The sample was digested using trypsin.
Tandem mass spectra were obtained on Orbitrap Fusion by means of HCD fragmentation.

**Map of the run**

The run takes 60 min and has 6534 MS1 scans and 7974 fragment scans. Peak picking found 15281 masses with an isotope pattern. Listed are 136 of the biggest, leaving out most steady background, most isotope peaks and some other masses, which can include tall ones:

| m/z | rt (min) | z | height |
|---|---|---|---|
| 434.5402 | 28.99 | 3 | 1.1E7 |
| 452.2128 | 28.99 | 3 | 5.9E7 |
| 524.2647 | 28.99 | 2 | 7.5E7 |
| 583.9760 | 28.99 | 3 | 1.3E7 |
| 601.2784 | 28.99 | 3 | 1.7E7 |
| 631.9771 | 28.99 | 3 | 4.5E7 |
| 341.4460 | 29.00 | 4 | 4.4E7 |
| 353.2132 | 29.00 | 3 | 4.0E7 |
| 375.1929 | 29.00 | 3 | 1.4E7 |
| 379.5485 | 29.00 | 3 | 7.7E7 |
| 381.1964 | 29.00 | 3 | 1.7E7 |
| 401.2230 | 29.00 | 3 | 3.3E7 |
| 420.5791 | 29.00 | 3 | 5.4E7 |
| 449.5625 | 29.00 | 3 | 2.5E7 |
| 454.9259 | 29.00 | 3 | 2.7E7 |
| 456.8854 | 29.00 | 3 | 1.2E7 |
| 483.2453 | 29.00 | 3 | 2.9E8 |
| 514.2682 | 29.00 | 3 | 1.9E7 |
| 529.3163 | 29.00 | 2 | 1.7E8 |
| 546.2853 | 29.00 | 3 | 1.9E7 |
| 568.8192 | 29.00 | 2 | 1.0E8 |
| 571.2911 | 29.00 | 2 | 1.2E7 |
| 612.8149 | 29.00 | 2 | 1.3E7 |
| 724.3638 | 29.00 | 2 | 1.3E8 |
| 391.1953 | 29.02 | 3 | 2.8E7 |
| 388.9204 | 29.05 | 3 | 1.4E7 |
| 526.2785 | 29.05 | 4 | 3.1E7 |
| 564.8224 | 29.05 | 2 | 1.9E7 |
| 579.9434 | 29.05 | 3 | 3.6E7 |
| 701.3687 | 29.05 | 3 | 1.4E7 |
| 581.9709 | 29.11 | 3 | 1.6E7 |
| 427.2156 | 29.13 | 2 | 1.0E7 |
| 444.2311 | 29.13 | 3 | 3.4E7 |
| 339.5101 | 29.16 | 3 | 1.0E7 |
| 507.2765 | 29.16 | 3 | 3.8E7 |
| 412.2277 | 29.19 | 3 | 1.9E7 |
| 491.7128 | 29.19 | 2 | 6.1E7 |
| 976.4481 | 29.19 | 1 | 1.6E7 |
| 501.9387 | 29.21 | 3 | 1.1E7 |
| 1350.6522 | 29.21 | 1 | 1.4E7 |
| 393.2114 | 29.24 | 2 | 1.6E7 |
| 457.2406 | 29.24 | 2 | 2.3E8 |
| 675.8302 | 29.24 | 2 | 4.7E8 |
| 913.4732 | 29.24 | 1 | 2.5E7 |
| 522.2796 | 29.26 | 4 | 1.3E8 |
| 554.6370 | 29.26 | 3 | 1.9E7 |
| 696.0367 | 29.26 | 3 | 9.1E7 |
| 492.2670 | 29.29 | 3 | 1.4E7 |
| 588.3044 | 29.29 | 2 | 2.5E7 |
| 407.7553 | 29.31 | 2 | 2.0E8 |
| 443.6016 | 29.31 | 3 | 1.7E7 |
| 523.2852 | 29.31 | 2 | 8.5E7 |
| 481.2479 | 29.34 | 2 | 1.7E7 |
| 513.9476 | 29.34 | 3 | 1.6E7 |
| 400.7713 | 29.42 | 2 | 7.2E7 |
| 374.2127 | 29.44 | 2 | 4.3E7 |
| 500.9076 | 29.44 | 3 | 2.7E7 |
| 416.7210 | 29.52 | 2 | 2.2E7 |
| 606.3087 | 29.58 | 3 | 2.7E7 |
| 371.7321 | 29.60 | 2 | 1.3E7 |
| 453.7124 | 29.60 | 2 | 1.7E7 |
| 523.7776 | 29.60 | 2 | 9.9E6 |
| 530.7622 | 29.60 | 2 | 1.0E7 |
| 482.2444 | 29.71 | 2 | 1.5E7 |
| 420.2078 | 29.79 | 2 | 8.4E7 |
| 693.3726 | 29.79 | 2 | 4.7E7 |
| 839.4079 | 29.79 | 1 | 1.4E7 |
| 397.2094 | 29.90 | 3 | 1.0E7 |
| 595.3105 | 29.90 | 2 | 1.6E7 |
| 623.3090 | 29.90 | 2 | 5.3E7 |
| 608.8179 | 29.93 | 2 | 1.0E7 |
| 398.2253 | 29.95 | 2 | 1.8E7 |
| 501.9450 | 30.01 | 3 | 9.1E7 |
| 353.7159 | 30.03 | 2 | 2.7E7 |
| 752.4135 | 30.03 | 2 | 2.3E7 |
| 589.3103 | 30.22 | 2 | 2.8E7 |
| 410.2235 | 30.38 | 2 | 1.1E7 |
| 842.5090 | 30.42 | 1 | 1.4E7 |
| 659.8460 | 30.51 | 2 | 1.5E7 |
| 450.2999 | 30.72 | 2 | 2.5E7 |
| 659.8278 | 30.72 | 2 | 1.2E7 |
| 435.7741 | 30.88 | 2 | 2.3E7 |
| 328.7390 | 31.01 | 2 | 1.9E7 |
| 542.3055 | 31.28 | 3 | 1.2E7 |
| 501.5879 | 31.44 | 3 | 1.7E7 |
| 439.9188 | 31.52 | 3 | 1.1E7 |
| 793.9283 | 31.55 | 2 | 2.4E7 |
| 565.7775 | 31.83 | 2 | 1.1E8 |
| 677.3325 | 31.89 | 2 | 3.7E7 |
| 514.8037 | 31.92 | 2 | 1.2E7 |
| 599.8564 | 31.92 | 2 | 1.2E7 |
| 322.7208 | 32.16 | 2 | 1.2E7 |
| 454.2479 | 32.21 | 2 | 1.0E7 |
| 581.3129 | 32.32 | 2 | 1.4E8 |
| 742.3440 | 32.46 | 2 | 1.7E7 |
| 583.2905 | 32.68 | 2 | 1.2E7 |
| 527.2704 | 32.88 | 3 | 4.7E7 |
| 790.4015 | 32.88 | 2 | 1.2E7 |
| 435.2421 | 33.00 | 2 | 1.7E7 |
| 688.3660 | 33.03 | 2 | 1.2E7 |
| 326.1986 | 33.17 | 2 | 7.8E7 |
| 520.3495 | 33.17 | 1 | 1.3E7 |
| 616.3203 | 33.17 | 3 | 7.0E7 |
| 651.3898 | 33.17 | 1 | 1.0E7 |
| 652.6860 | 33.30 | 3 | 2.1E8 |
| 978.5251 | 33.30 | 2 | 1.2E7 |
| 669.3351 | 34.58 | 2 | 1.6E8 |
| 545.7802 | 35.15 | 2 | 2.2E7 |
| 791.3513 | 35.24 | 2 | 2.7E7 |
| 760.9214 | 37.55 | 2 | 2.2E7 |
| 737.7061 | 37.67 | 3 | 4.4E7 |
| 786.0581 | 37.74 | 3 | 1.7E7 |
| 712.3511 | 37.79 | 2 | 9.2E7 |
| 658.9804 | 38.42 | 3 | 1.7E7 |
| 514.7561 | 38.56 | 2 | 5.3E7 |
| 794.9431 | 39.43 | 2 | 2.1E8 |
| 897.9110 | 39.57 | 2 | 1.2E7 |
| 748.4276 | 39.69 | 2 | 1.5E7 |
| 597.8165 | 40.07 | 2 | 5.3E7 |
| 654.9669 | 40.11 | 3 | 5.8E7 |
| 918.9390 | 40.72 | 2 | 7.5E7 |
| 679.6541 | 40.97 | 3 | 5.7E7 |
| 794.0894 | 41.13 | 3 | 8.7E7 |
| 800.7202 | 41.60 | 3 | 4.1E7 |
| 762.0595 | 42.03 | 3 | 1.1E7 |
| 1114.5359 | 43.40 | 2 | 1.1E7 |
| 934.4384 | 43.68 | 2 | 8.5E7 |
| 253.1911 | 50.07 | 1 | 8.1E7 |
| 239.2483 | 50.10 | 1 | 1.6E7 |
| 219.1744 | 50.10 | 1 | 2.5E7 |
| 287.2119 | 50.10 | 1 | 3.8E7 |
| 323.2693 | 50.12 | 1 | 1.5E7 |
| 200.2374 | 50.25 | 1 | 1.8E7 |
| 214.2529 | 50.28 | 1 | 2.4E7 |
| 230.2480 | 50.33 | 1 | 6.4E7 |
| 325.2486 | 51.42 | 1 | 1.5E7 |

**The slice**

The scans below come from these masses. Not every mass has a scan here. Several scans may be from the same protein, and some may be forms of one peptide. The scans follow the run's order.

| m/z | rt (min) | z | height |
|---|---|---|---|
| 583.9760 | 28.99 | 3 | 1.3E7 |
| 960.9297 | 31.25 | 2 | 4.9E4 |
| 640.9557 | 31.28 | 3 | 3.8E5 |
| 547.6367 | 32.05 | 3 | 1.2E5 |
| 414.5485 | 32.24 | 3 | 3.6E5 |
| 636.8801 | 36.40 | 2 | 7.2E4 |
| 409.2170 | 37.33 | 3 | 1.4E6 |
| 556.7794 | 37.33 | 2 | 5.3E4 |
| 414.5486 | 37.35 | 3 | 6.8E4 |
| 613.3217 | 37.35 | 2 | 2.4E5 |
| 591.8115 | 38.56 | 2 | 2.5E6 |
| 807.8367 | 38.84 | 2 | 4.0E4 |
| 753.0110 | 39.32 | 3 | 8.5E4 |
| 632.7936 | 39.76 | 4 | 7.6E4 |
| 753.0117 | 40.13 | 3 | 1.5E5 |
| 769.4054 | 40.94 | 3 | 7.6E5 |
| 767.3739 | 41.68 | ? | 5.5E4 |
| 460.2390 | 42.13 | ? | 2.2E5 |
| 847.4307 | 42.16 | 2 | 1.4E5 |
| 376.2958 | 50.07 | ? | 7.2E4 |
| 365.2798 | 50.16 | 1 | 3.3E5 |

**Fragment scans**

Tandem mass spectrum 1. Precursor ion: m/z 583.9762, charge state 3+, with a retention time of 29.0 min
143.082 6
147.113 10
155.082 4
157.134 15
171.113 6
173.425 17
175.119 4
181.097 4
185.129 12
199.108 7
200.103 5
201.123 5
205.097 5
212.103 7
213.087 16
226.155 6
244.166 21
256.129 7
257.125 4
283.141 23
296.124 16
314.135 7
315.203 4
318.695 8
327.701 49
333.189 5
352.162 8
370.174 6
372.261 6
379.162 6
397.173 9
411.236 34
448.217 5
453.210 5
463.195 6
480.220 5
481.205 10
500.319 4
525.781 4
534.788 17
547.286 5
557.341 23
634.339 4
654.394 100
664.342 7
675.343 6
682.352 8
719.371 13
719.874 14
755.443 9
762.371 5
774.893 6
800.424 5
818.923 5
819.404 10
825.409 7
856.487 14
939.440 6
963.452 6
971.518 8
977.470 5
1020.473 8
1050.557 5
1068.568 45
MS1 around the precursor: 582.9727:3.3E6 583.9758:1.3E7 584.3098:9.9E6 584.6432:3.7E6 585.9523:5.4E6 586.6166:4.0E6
Proposed peptide: IAQGGGPTPDTTPGGAKPK - 0.99
Source protein: Reticulon (LOC123729251, A0ABM3DL20, Salmo salar)
Assignments: 147.113 = y1, 155.082 = internal-GP, 157.134 = a2, 171.113 = internal-PT-CO, 181.097 = internal-PT-H2O, 185.129 = b2, 199.108 = internal-PT, 200.103 = internal-AQ, 212.103 = internal-GGP, 213.087 = internal-PD, 226.155 = y2-H2O, 244.166 = y2, 256.129 = internal-GPT, 257.125 = internal-AQG, 283.141 = internal-PGGA, 296.124 = internal-TPD-H2O, 314.135 = internal-TPD, 327.701 = y7(2+), 372.261 = y3, 411.236 = internal-PGGAK, 500.319 = y5, 525.781 = y11-H2O(2+), 534.788 = y11(2+), 557.341 = y6, 654.394 = y7, 664.342 = b8-H2O, 682.352 = b8, 719.371 = y16(2+), 719.874 = y16(2+) iso1, 755.443 = y8, 774.893 = y17-NH3(2+), 818.923 = y18(2+), 856.487 = y9, 971.518 = y10, 977.470 = b11-H2O, 1050.557 = y11-H2O, 1068.568 = y11

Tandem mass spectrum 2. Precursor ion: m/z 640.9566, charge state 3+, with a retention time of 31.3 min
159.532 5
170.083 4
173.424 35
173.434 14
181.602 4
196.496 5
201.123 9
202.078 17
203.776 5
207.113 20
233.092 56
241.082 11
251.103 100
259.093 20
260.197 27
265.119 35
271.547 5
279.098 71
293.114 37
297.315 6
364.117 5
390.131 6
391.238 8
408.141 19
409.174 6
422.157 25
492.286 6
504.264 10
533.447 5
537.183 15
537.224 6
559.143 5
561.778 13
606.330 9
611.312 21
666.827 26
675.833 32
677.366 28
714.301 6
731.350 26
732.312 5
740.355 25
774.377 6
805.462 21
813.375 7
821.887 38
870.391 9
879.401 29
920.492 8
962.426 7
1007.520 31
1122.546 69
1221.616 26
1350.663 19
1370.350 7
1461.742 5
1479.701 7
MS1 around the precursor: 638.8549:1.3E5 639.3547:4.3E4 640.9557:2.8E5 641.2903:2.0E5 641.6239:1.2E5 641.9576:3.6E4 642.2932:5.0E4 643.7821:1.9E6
Proposed peptide: YDYEEVDSDKANTMIK - 0.99
Source protein: Phosphoglucomutase-1 (pgm1, B5DG72, Salmo salar)
Assignments: 241.082 = internal-EE-H2O, 251.103 = a2, 259.093 = internal-EE, 260.197 = y2, 265.119 = internal-YE-CO, 279.098 = b2, 293.114 = internal-YE, 390.131 = internal-DYE-H2O, 391.238 = y3, 408.141 = internal-DYE, 422.157 = internal-YEE, 492.286 = y4, 504.264 = y9(2+), 537.183 = internal-DYEE, 561.778 = y10(2+), 606.330 = y5, 611.312 = y11(2+), 666.827 = y12-H2O(2+), 675.833 = y12(2+), 677.366 = y6, 731.350 = y13-H2O(2+), 740.355 = y13(2+), 805.462 = y7, 813.375 = y14-NH3(2+), 821.887 = y14(2+), 870.391 = y15-H2O(2+), 879.401 = y15(2+), 920.492 = y8, 1007.520 = y9, 1122.546 = y10, 1221.616 = y11, 1350.663 = y12, 1479.701 = y13

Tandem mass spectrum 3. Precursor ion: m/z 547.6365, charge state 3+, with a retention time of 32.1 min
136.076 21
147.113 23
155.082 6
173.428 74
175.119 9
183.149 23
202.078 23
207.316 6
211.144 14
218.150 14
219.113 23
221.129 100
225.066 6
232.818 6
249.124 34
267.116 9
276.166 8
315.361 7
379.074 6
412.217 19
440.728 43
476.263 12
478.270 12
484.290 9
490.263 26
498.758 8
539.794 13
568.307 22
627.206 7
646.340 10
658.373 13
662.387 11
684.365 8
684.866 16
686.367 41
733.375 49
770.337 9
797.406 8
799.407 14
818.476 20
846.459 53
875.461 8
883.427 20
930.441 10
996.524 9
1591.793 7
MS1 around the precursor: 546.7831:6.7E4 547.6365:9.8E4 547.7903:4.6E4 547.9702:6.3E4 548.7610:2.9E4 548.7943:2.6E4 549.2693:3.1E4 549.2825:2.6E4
Proposed peptide: VRLDAMHGVVGPYVK - 0.99
Source protein: Phosphoglucomutase-1 (pgm1, B5DG72, Salmo salar)
Assignments: 136.076 = imm. Y, 147.113 = y1, 412.217 = b7(2+), 440.728 = b8(2+), 478.270 = y9(2+), 484.290 = b4, 490.263 = b9(2+), 539.794 = b10(2+), 568.307 = b11(2+), 658.373 = a6, 662.387 = y6, 684.365 = y13-H2O(2+), 686.367 = b6, 818.476 = y8

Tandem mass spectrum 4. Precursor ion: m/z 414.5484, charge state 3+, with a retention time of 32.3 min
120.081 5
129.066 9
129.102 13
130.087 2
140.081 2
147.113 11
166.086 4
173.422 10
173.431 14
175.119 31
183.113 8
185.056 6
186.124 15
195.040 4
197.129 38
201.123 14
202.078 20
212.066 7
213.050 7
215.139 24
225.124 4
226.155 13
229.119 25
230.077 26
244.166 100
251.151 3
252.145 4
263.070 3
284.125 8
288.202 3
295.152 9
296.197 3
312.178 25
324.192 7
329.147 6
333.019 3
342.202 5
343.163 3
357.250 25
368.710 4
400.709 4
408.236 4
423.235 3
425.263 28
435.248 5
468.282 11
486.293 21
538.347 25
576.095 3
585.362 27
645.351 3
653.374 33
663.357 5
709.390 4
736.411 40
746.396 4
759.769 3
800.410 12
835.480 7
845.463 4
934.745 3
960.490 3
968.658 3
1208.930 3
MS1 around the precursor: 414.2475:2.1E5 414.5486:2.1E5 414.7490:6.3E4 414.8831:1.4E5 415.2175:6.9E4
Proposed peptide: IDNVM(ox)DILHR - 0.99
Source protein: Reticulon (rtn2a, A0A1S2X0J2, Salmo salar)
Assignments: 175.119 = y1, 201.123 = a2, 229.119 = b2, 295.152 = y2-NH3, 312.178 = y2, 329.147 = internal-DNV, 342.202 = internal-DIL, 343.163 = b3, 368.710 = y6-CH4SO(2+), 400.709 = y6(2+), 408.236 = y3-NH3, 425.263 = y3, 538.347 = y4, 653.374 = y5, 736.411 = y6-CH4SO, 800.410 = y6, 835.480 = y7-CH4SO

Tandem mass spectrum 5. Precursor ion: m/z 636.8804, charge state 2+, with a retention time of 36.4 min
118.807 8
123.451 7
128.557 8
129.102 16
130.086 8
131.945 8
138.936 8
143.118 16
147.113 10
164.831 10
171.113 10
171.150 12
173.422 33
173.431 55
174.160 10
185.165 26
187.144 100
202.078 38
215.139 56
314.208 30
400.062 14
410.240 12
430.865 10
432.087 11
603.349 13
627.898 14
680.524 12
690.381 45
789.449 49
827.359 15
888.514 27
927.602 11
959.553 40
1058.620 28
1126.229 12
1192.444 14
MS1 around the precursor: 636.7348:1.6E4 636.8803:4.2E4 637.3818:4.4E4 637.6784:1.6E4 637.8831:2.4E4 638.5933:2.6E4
Proposed peptide: TIVAVVSAANSLK - 0.99
Source protein: Reticulon (LOC123729251, A0ABM3DL20, Salmo salar)
Assignments: 129.102 = y1-H2O, 130.086 = y1-NH3, 143.118 = internal-VA-CO, 147.113 = y1, 171.113 = internal-VA, 187.144 = a2, 215.139 = b2, 314.208 = b3, 603.349 = y6, 690.381 = y7, 789.449 = y8, 888.514 = y9, 959.553 = y10, 1058.620 = y11

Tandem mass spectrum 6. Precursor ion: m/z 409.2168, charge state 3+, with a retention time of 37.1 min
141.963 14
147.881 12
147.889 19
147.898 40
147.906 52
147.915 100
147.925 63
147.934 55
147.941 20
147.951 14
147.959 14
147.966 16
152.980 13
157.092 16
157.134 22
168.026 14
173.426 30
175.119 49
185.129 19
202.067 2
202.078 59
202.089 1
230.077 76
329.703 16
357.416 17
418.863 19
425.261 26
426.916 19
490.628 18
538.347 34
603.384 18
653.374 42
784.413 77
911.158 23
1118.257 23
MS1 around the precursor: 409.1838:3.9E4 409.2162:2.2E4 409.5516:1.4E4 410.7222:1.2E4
Compared with scan 4, the neutral mass is about 15.99 Da lighter. Recurring here: scan 4's y1, y3, y4 and y5. Shifted by that mass: scan 4's y6 to 784.413.
Proposed peptide: IDNVMDILHR - 0.99
Source protein: Reticulon (rtn2a, A0A1S2X0J2, Salmo salar)
Assignments: 175.119 = y1, 425.261 = y3, 538.347 = y4, 653.374 = y5, 784.413 = y6

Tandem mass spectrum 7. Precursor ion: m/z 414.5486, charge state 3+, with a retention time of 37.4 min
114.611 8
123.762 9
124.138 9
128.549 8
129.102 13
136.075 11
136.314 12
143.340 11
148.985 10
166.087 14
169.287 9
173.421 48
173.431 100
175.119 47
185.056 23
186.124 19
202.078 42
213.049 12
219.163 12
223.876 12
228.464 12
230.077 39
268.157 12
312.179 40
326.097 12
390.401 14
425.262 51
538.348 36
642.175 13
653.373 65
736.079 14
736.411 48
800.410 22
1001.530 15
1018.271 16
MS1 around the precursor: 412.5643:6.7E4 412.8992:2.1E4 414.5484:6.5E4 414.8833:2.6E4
The same precursor as scan 4, but 5 min later. Recurring here: scan 4's y1, y2, y3, y4, y5 and y6.
Proposed peptide: IDNVM(ox)DILHR - 0.99
Source protein: Reticulon (rtn2a, A0A1S2X0J2, Salmo salar)
Assignments: 175.119 = y1, 312.179 = y2, 425.262 = y3, 538.348 = y4, 653.373 = y5, 736.411 = y6-CH4SO, 800.410 = y6

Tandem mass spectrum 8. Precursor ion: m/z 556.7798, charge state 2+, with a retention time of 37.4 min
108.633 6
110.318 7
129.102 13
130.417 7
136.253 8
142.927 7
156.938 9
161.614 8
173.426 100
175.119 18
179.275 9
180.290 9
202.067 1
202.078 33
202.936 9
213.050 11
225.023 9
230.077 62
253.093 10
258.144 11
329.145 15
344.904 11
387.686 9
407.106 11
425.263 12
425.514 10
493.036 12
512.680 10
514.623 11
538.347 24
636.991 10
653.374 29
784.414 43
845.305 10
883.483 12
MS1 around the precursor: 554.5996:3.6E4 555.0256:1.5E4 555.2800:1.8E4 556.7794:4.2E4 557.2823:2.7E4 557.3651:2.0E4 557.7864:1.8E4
Relative to scan 6, this peptide measures about 113.08 Da lighter. The two peak together, so the shorter may have broken off the longer in the ion source. Shared peaks include that scan's y1, y3, y4, y5 and y6.
Proposed peptide: DNVMDILHR - 0.99
Source protein: Reticulon (rtn2a, A0A1S2X0J2, Salmo salar)
Assignments: 175.119 = y1, 213.050 = b2-NH3, 230.077 = b2, 329.145 = b3, 425.263 = y3, 538.347 = y4, 653.374 = y5, 784.414 = y6, 883.483 = y7

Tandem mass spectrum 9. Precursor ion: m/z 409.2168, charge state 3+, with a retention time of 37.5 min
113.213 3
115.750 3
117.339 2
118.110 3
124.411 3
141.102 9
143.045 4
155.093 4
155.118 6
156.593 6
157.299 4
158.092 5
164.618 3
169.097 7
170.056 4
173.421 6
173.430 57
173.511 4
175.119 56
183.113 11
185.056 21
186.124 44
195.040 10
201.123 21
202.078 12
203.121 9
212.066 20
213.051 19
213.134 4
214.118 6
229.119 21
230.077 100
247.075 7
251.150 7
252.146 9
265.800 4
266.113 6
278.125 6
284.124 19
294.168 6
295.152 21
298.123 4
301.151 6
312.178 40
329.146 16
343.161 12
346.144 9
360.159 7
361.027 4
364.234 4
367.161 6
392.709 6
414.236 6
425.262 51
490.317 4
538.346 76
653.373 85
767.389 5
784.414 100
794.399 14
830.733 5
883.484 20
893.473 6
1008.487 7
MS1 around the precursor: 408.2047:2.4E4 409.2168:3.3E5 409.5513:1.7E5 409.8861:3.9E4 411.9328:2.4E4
The same precursor as scan 6 and at about the same time. The peaks in common include scan 6's y1, y3, y4, y5 and y6.
Proposed peptide: IDNVMDILHR - 0.99
Source protein: Reticulon (rtn2a, A0A1S2X0J2, Salmo salar)
Assignments: 156.593 = y2(2+), 158.092 = y1-NH3, 175.119 = y1, 186.124 = internal-NV-CO, 201.123 = a2, 213.134 = y3(2+), 214.118 = internal-NV, 229.119 = b2, 230.077 = internal-DN, 247.075 = internal-MD, 251.150 = internal-LH, 294.168 = y2-H2O, 295.152 = y2-NH3, 312.178 = y2, 329.146 = internal-DNV, 343.161 = b3, 346.144 = internal-VMD, 360.159 = internal-MDI, 364.234 = internal-ILH, 392.709 = y6(2+), 425.262 = y3, 538.346 = y4, 653.373 = y5, 767.389 = y6-NH3, 784.414 = y6, 883.484 = y7

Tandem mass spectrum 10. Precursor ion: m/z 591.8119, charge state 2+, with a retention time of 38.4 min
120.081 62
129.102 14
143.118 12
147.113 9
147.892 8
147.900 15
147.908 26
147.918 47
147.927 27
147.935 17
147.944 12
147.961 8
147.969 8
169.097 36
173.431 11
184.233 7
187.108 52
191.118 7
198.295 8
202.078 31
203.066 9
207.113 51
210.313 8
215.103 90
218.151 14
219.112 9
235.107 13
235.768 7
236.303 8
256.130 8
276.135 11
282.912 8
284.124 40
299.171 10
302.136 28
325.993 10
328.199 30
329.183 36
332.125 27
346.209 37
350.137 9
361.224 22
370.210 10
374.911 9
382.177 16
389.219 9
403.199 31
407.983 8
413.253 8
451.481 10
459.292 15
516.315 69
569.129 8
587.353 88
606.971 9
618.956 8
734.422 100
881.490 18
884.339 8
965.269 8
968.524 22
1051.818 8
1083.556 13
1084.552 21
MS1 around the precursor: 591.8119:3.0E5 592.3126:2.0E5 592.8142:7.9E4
Proposed peptide: VDSFFAGIQAK - 0.99
Source protein: Reticulon (rtn2a, A0A1S2X0J2, Salmo salar)
Assignments: 120.081 = imm. F, 129.102 = y1-H2O, 147.113 = y1, 187.108 = a2, 191.118 = internal-FA-CO, 203.066 = internal-DS, 207.113 = internal-SF-CO, 215.103 = b2, 218.151 = y2, 219.112 = internal-FA, 235.107 = internal-SF, 276.135 = internal-FAG, 284.124 = b3-H2O, 299.171 = internal-GIQ, 302.136 = b3, 328.199 = y3-H2O, 329.183 = y3-NH3, 332.125 = internal-DSF-H2O, 346.209 = y3, 350.137 = internal-DSF, 370.210 = internal-AGIQ, 382.177 = internal-SFF, 389.219 = internal-FAGI, 459.292 = y4, 516.315 = y5, 587.353 = y6, 734.422 = y7, 881.490 = y8, 968.524 = y9, 1083.556 = y10

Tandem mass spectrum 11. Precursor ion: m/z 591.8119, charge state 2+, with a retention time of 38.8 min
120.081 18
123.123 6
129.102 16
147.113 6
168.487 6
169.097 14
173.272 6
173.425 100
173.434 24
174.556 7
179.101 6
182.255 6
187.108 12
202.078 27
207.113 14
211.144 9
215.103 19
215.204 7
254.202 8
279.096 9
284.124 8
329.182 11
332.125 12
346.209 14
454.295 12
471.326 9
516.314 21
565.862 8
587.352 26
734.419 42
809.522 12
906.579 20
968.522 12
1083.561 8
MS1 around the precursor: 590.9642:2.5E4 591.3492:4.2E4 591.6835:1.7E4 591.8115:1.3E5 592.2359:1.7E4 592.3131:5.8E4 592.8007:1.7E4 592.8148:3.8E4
Same precursor as scan 10 and at about the same time. Recurring here: scan 10's b2, y1, y3, y5, y6, y7 and y9.
Proposed peptide: VDSFFAGIQAK - 0.99
Source protein: Reticulon (rtn2a, A0A1S2X0J2, Salmo salar)
Assignments: 120.081 = imm. F, 129.102 = y1-H2O, 147.113 = y1, 187.108 = a2, 215.103 = b2, 284.124 = b3-H2O, 329.182 = y3-NH3, 346.209 = y3, 516.314 = y5, 587.352 = y6, 734.419 = y7, 968.522 = y9

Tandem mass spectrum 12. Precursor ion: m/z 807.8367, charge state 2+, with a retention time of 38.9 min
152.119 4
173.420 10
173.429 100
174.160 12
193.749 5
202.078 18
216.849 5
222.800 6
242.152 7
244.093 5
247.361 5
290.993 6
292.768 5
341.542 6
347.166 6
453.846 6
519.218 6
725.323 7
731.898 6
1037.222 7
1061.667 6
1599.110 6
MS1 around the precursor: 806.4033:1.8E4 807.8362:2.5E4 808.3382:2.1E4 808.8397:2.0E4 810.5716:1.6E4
Proposed peptide: GGEYDLGAAFDGDGDR - 0.60
Source protein: Phosphoglucomutase-1 (pgm1, B5DG72, Salmo salar), if the peptide is right
Assignments: 244.093 = b3, 347.166 = y3, 519.218 = y5

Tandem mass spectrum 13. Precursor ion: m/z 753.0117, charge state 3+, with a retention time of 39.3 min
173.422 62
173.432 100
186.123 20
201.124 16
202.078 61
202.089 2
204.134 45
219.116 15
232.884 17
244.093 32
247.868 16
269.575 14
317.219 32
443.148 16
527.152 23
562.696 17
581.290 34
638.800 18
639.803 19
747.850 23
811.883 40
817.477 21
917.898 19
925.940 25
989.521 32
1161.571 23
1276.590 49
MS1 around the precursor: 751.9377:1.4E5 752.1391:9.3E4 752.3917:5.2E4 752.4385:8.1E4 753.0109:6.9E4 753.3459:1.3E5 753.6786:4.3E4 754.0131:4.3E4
Proposed peptide: GGEYDLGAAFDGDGDRNMVLGK - 0.90
Source protein: Phosphoglucomutase-1 (pgm1, B5DG72, Salmo salar)
Assignments: 186.123 = y2-H2O, 204.134 = y2, 244.093 = b3, 317.219 = y3, 581.290 = y11(2+), 638.800 = y12(2+), 747.850 = y14(2+), 811.883 = y16(2+), 817.477 = y7, 925.940 = y18(2+), 989.521 = y9, 1161.571 = y11, 1276.590 = y12

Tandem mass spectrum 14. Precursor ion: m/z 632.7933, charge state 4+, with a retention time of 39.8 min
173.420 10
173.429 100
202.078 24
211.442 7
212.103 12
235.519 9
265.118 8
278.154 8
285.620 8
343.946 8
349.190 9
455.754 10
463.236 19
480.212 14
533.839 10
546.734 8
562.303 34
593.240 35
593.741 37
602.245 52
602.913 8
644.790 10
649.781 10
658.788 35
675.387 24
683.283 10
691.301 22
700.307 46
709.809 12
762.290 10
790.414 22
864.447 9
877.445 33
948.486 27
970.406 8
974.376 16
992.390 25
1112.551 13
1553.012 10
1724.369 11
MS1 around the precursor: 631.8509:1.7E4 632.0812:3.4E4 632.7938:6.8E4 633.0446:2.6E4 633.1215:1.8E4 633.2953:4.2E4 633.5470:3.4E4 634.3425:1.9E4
Proposed peptide: EDFGGHHPDPNLTYASDLVNAMK - 0.99
Source protein: Phosphoglucomutase-1 (pgm1, B5DG72, Salmo salar)
Assignments: 212.103 = internal-PN, 265.118 = internal-TY, 278.154 = y2, 349.190 = y3, 463.236 = y4, 562.303 = y5, 593.240 = b11-H2O(2+), 593.741 = b11-H2O(2+) iso1, 602.245 = b11(2+), 649.781 = b12-H2O(2+), 658.788 = b12(2+), 675.387 = y6, 700.307 = b13-H2O(2+), 762.290 = b7-H2O, 790.414 = y7, 877.445 = y8, 948.486 = y9, 974.376 = b9-H2O, 992.390 = b9

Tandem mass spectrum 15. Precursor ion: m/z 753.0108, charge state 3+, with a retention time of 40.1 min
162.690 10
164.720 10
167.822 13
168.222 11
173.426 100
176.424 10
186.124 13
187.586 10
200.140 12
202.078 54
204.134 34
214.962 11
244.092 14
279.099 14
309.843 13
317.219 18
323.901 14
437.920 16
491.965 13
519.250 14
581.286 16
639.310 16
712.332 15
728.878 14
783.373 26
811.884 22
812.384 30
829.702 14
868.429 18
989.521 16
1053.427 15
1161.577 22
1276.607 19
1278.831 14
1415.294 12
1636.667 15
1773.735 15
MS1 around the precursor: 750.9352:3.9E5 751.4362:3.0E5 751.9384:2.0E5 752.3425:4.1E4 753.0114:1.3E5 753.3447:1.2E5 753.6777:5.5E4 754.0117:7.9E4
The same precursor as scan 13. Shared peaks include scan 13's b3, y2, y3, y9, y11, y11(2+), y12 and y16(2+).
Proposed peptide: GGEYDLGAAFDGDGDRNMVLGK - 0.90
Source protein: Phosphoglucomutase-1 (pgm1, B5DG72, Salmo salar)
Assignments: 186.124 = y2-H2O, 204.134 = y2, 244.092 = b3, 317.219 = y3, 581.286 = y11(2+), 712.332 = y13(2+), 783.373 = y15(2+), 811.884 = y16(2+), 812.384 = y16(2+) iso1, 868.429 = y17(2+), 989.521 = y9, 1161.577 = y11, 1276.607 = y12

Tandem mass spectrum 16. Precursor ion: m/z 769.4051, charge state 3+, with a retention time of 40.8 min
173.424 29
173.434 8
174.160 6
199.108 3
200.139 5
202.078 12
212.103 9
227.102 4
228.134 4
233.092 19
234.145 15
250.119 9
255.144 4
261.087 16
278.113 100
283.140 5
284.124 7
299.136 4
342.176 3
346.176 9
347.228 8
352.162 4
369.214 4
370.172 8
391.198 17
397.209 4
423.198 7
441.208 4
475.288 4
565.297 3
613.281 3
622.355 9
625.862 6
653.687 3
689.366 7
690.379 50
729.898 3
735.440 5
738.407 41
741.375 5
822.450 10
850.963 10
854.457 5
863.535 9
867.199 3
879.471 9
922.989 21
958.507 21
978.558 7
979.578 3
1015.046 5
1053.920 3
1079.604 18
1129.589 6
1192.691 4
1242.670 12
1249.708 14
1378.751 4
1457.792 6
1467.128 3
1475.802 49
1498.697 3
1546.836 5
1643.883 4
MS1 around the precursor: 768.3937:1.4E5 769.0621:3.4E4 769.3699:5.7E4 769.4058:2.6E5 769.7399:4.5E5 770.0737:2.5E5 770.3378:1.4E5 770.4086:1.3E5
Proposed peptide: YNIASGGPAPEGITDKIFQISK - 0.99
Source protein: Phosphoglucomutase-1 (pgm1, B5DG72, Salmo salar)
Assignments: 199.108 = internal-PE-CO, 200.139 = internal-NI-CO, 212.103 = internal-GGP, 227.102 = internal-PE, 228.134 = internal-NI, 234.145 = y2, 250.119 = a2, 261.087 = b2-NH3, 278.113 = b2, 283.140 = internal-GGPA, 284.124 = internal-PEG, 299.136 = internal-SGGP, 347.228 = y3, 391.198 = b3, 397.209 = internal-PEGI, 475.288 = y4, 565.297 = internal-PAPEGI, 613.281 = internal-PEGITD, 622.355 = y5, 729.898 = y13-NH3(2+), 735.440 = y6, 738.407 = y13(2+), 822.450 = y15(2+), 850.963 = y16(2+), 863.535 = y7, 879.471 = y17(2+), 922.989 = y18(2+), 958.507 = y19(2+), 978.558 = y8, 1015.046 = y20(2+), 1079.604 = y9, 1192.691 = y10, 1249.708 = y11, 1378.751 = y12, 1457.792 = y13-H2O, 1475.802 = y13, 1546.836 = y14, 1643.883 = y15

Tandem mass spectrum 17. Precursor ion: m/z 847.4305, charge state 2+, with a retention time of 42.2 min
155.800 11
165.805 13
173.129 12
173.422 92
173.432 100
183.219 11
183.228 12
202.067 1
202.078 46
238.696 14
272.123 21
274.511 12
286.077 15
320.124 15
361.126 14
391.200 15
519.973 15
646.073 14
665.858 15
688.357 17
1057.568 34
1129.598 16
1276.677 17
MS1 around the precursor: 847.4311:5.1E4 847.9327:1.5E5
Proposed peptide: VDGFFAGIQANVDNVK - 0.60
Source protein: Reticulon (LOC123729251, A0ABM3DL20, Salmo salar), if the peptide is right
Assignments: 272.123 = b3, 688.357 = y6, 1057.568 = y10

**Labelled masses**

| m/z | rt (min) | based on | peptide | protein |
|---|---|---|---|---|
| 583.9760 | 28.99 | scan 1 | IAQGGGPTPDTTPGGAKPK | Reticulon (A0ABM3DL20) |
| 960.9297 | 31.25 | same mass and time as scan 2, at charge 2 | YDYEEVDSDKANTMIK | pgm1 |
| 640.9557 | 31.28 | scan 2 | YDYEEVDSDKANTMIK | pgm1 |
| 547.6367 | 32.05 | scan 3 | VRLDAMHGVVGPYVK | pgm1 |
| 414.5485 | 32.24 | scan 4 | IDNVM(ox)DILHR | rtn2a |
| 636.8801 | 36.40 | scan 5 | TIVAVVSAANSLK | Reticulon (A0ABM3DL20) |
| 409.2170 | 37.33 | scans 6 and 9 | IDNVMDILHR | rtn2a |
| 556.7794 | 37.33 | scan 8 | DNVMDILHR | rtn2a |
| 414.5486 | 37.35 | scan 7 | IDNVM(ox)DILHR | rtn2a |
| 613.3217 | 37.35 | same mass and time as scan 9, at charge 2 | IDNVMDILHR | rtn2a |
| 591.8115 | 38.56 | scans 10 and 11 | VDSFFAGIQAK | rtn2a |
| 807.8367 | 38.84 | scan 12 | GGEYDLGAAFDGDGDR (uncertain) | pgm1, if the peptide is right |
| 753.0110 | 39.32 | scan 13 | GGEYDLGAAFDGDGDRNMVLGK | pgm1 |
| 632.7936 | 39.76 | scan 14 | EDFGGHHPDPNLTYASDLVNAMK | pgm1 |
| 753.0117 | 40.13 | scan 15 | GGEYDLGAAFDGDGDRNMVLGK | pgm1 |
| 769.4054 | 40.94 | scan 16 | YNIASGGPAPEGITDKIFQISK | pgm1 |
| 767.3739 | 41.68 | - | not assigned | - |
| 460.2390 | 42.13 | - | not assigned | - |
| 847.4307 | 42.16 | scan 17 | VDGFFAGIQANVDNVK (uncertain) | Reticulon (A0ABM3DL20), if the peptide is right |
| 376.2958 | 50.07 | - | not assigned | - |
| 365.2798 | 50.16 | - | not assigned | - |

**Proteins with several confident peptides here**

- Scans 1 and 5: 2 peptides of Reticulon (LOC123729251, A0ABM3DL20, Salmo salar). These scans cover residues 378-390 and 466-484 of its 486 residues. Scan 17 may belong here too.
- Scans 2, 3, 13, 14, 15 and 16: 5 peptides of Phosphoglucomutase-1 (pgm1, B5DG72, Salmo salar). These scans cover residues 131-152, 219-233, 254-298 and 427-442 of its 561 residues. Scan 12 may belong here too.
- Scans 4, 6, 7, 8, 9, 10 and 11: 3 peptides of Reticulon (rtn2a, A0A1S2X0J2, Salmo salar). These scans cover residues 163-183 of its 204 residues.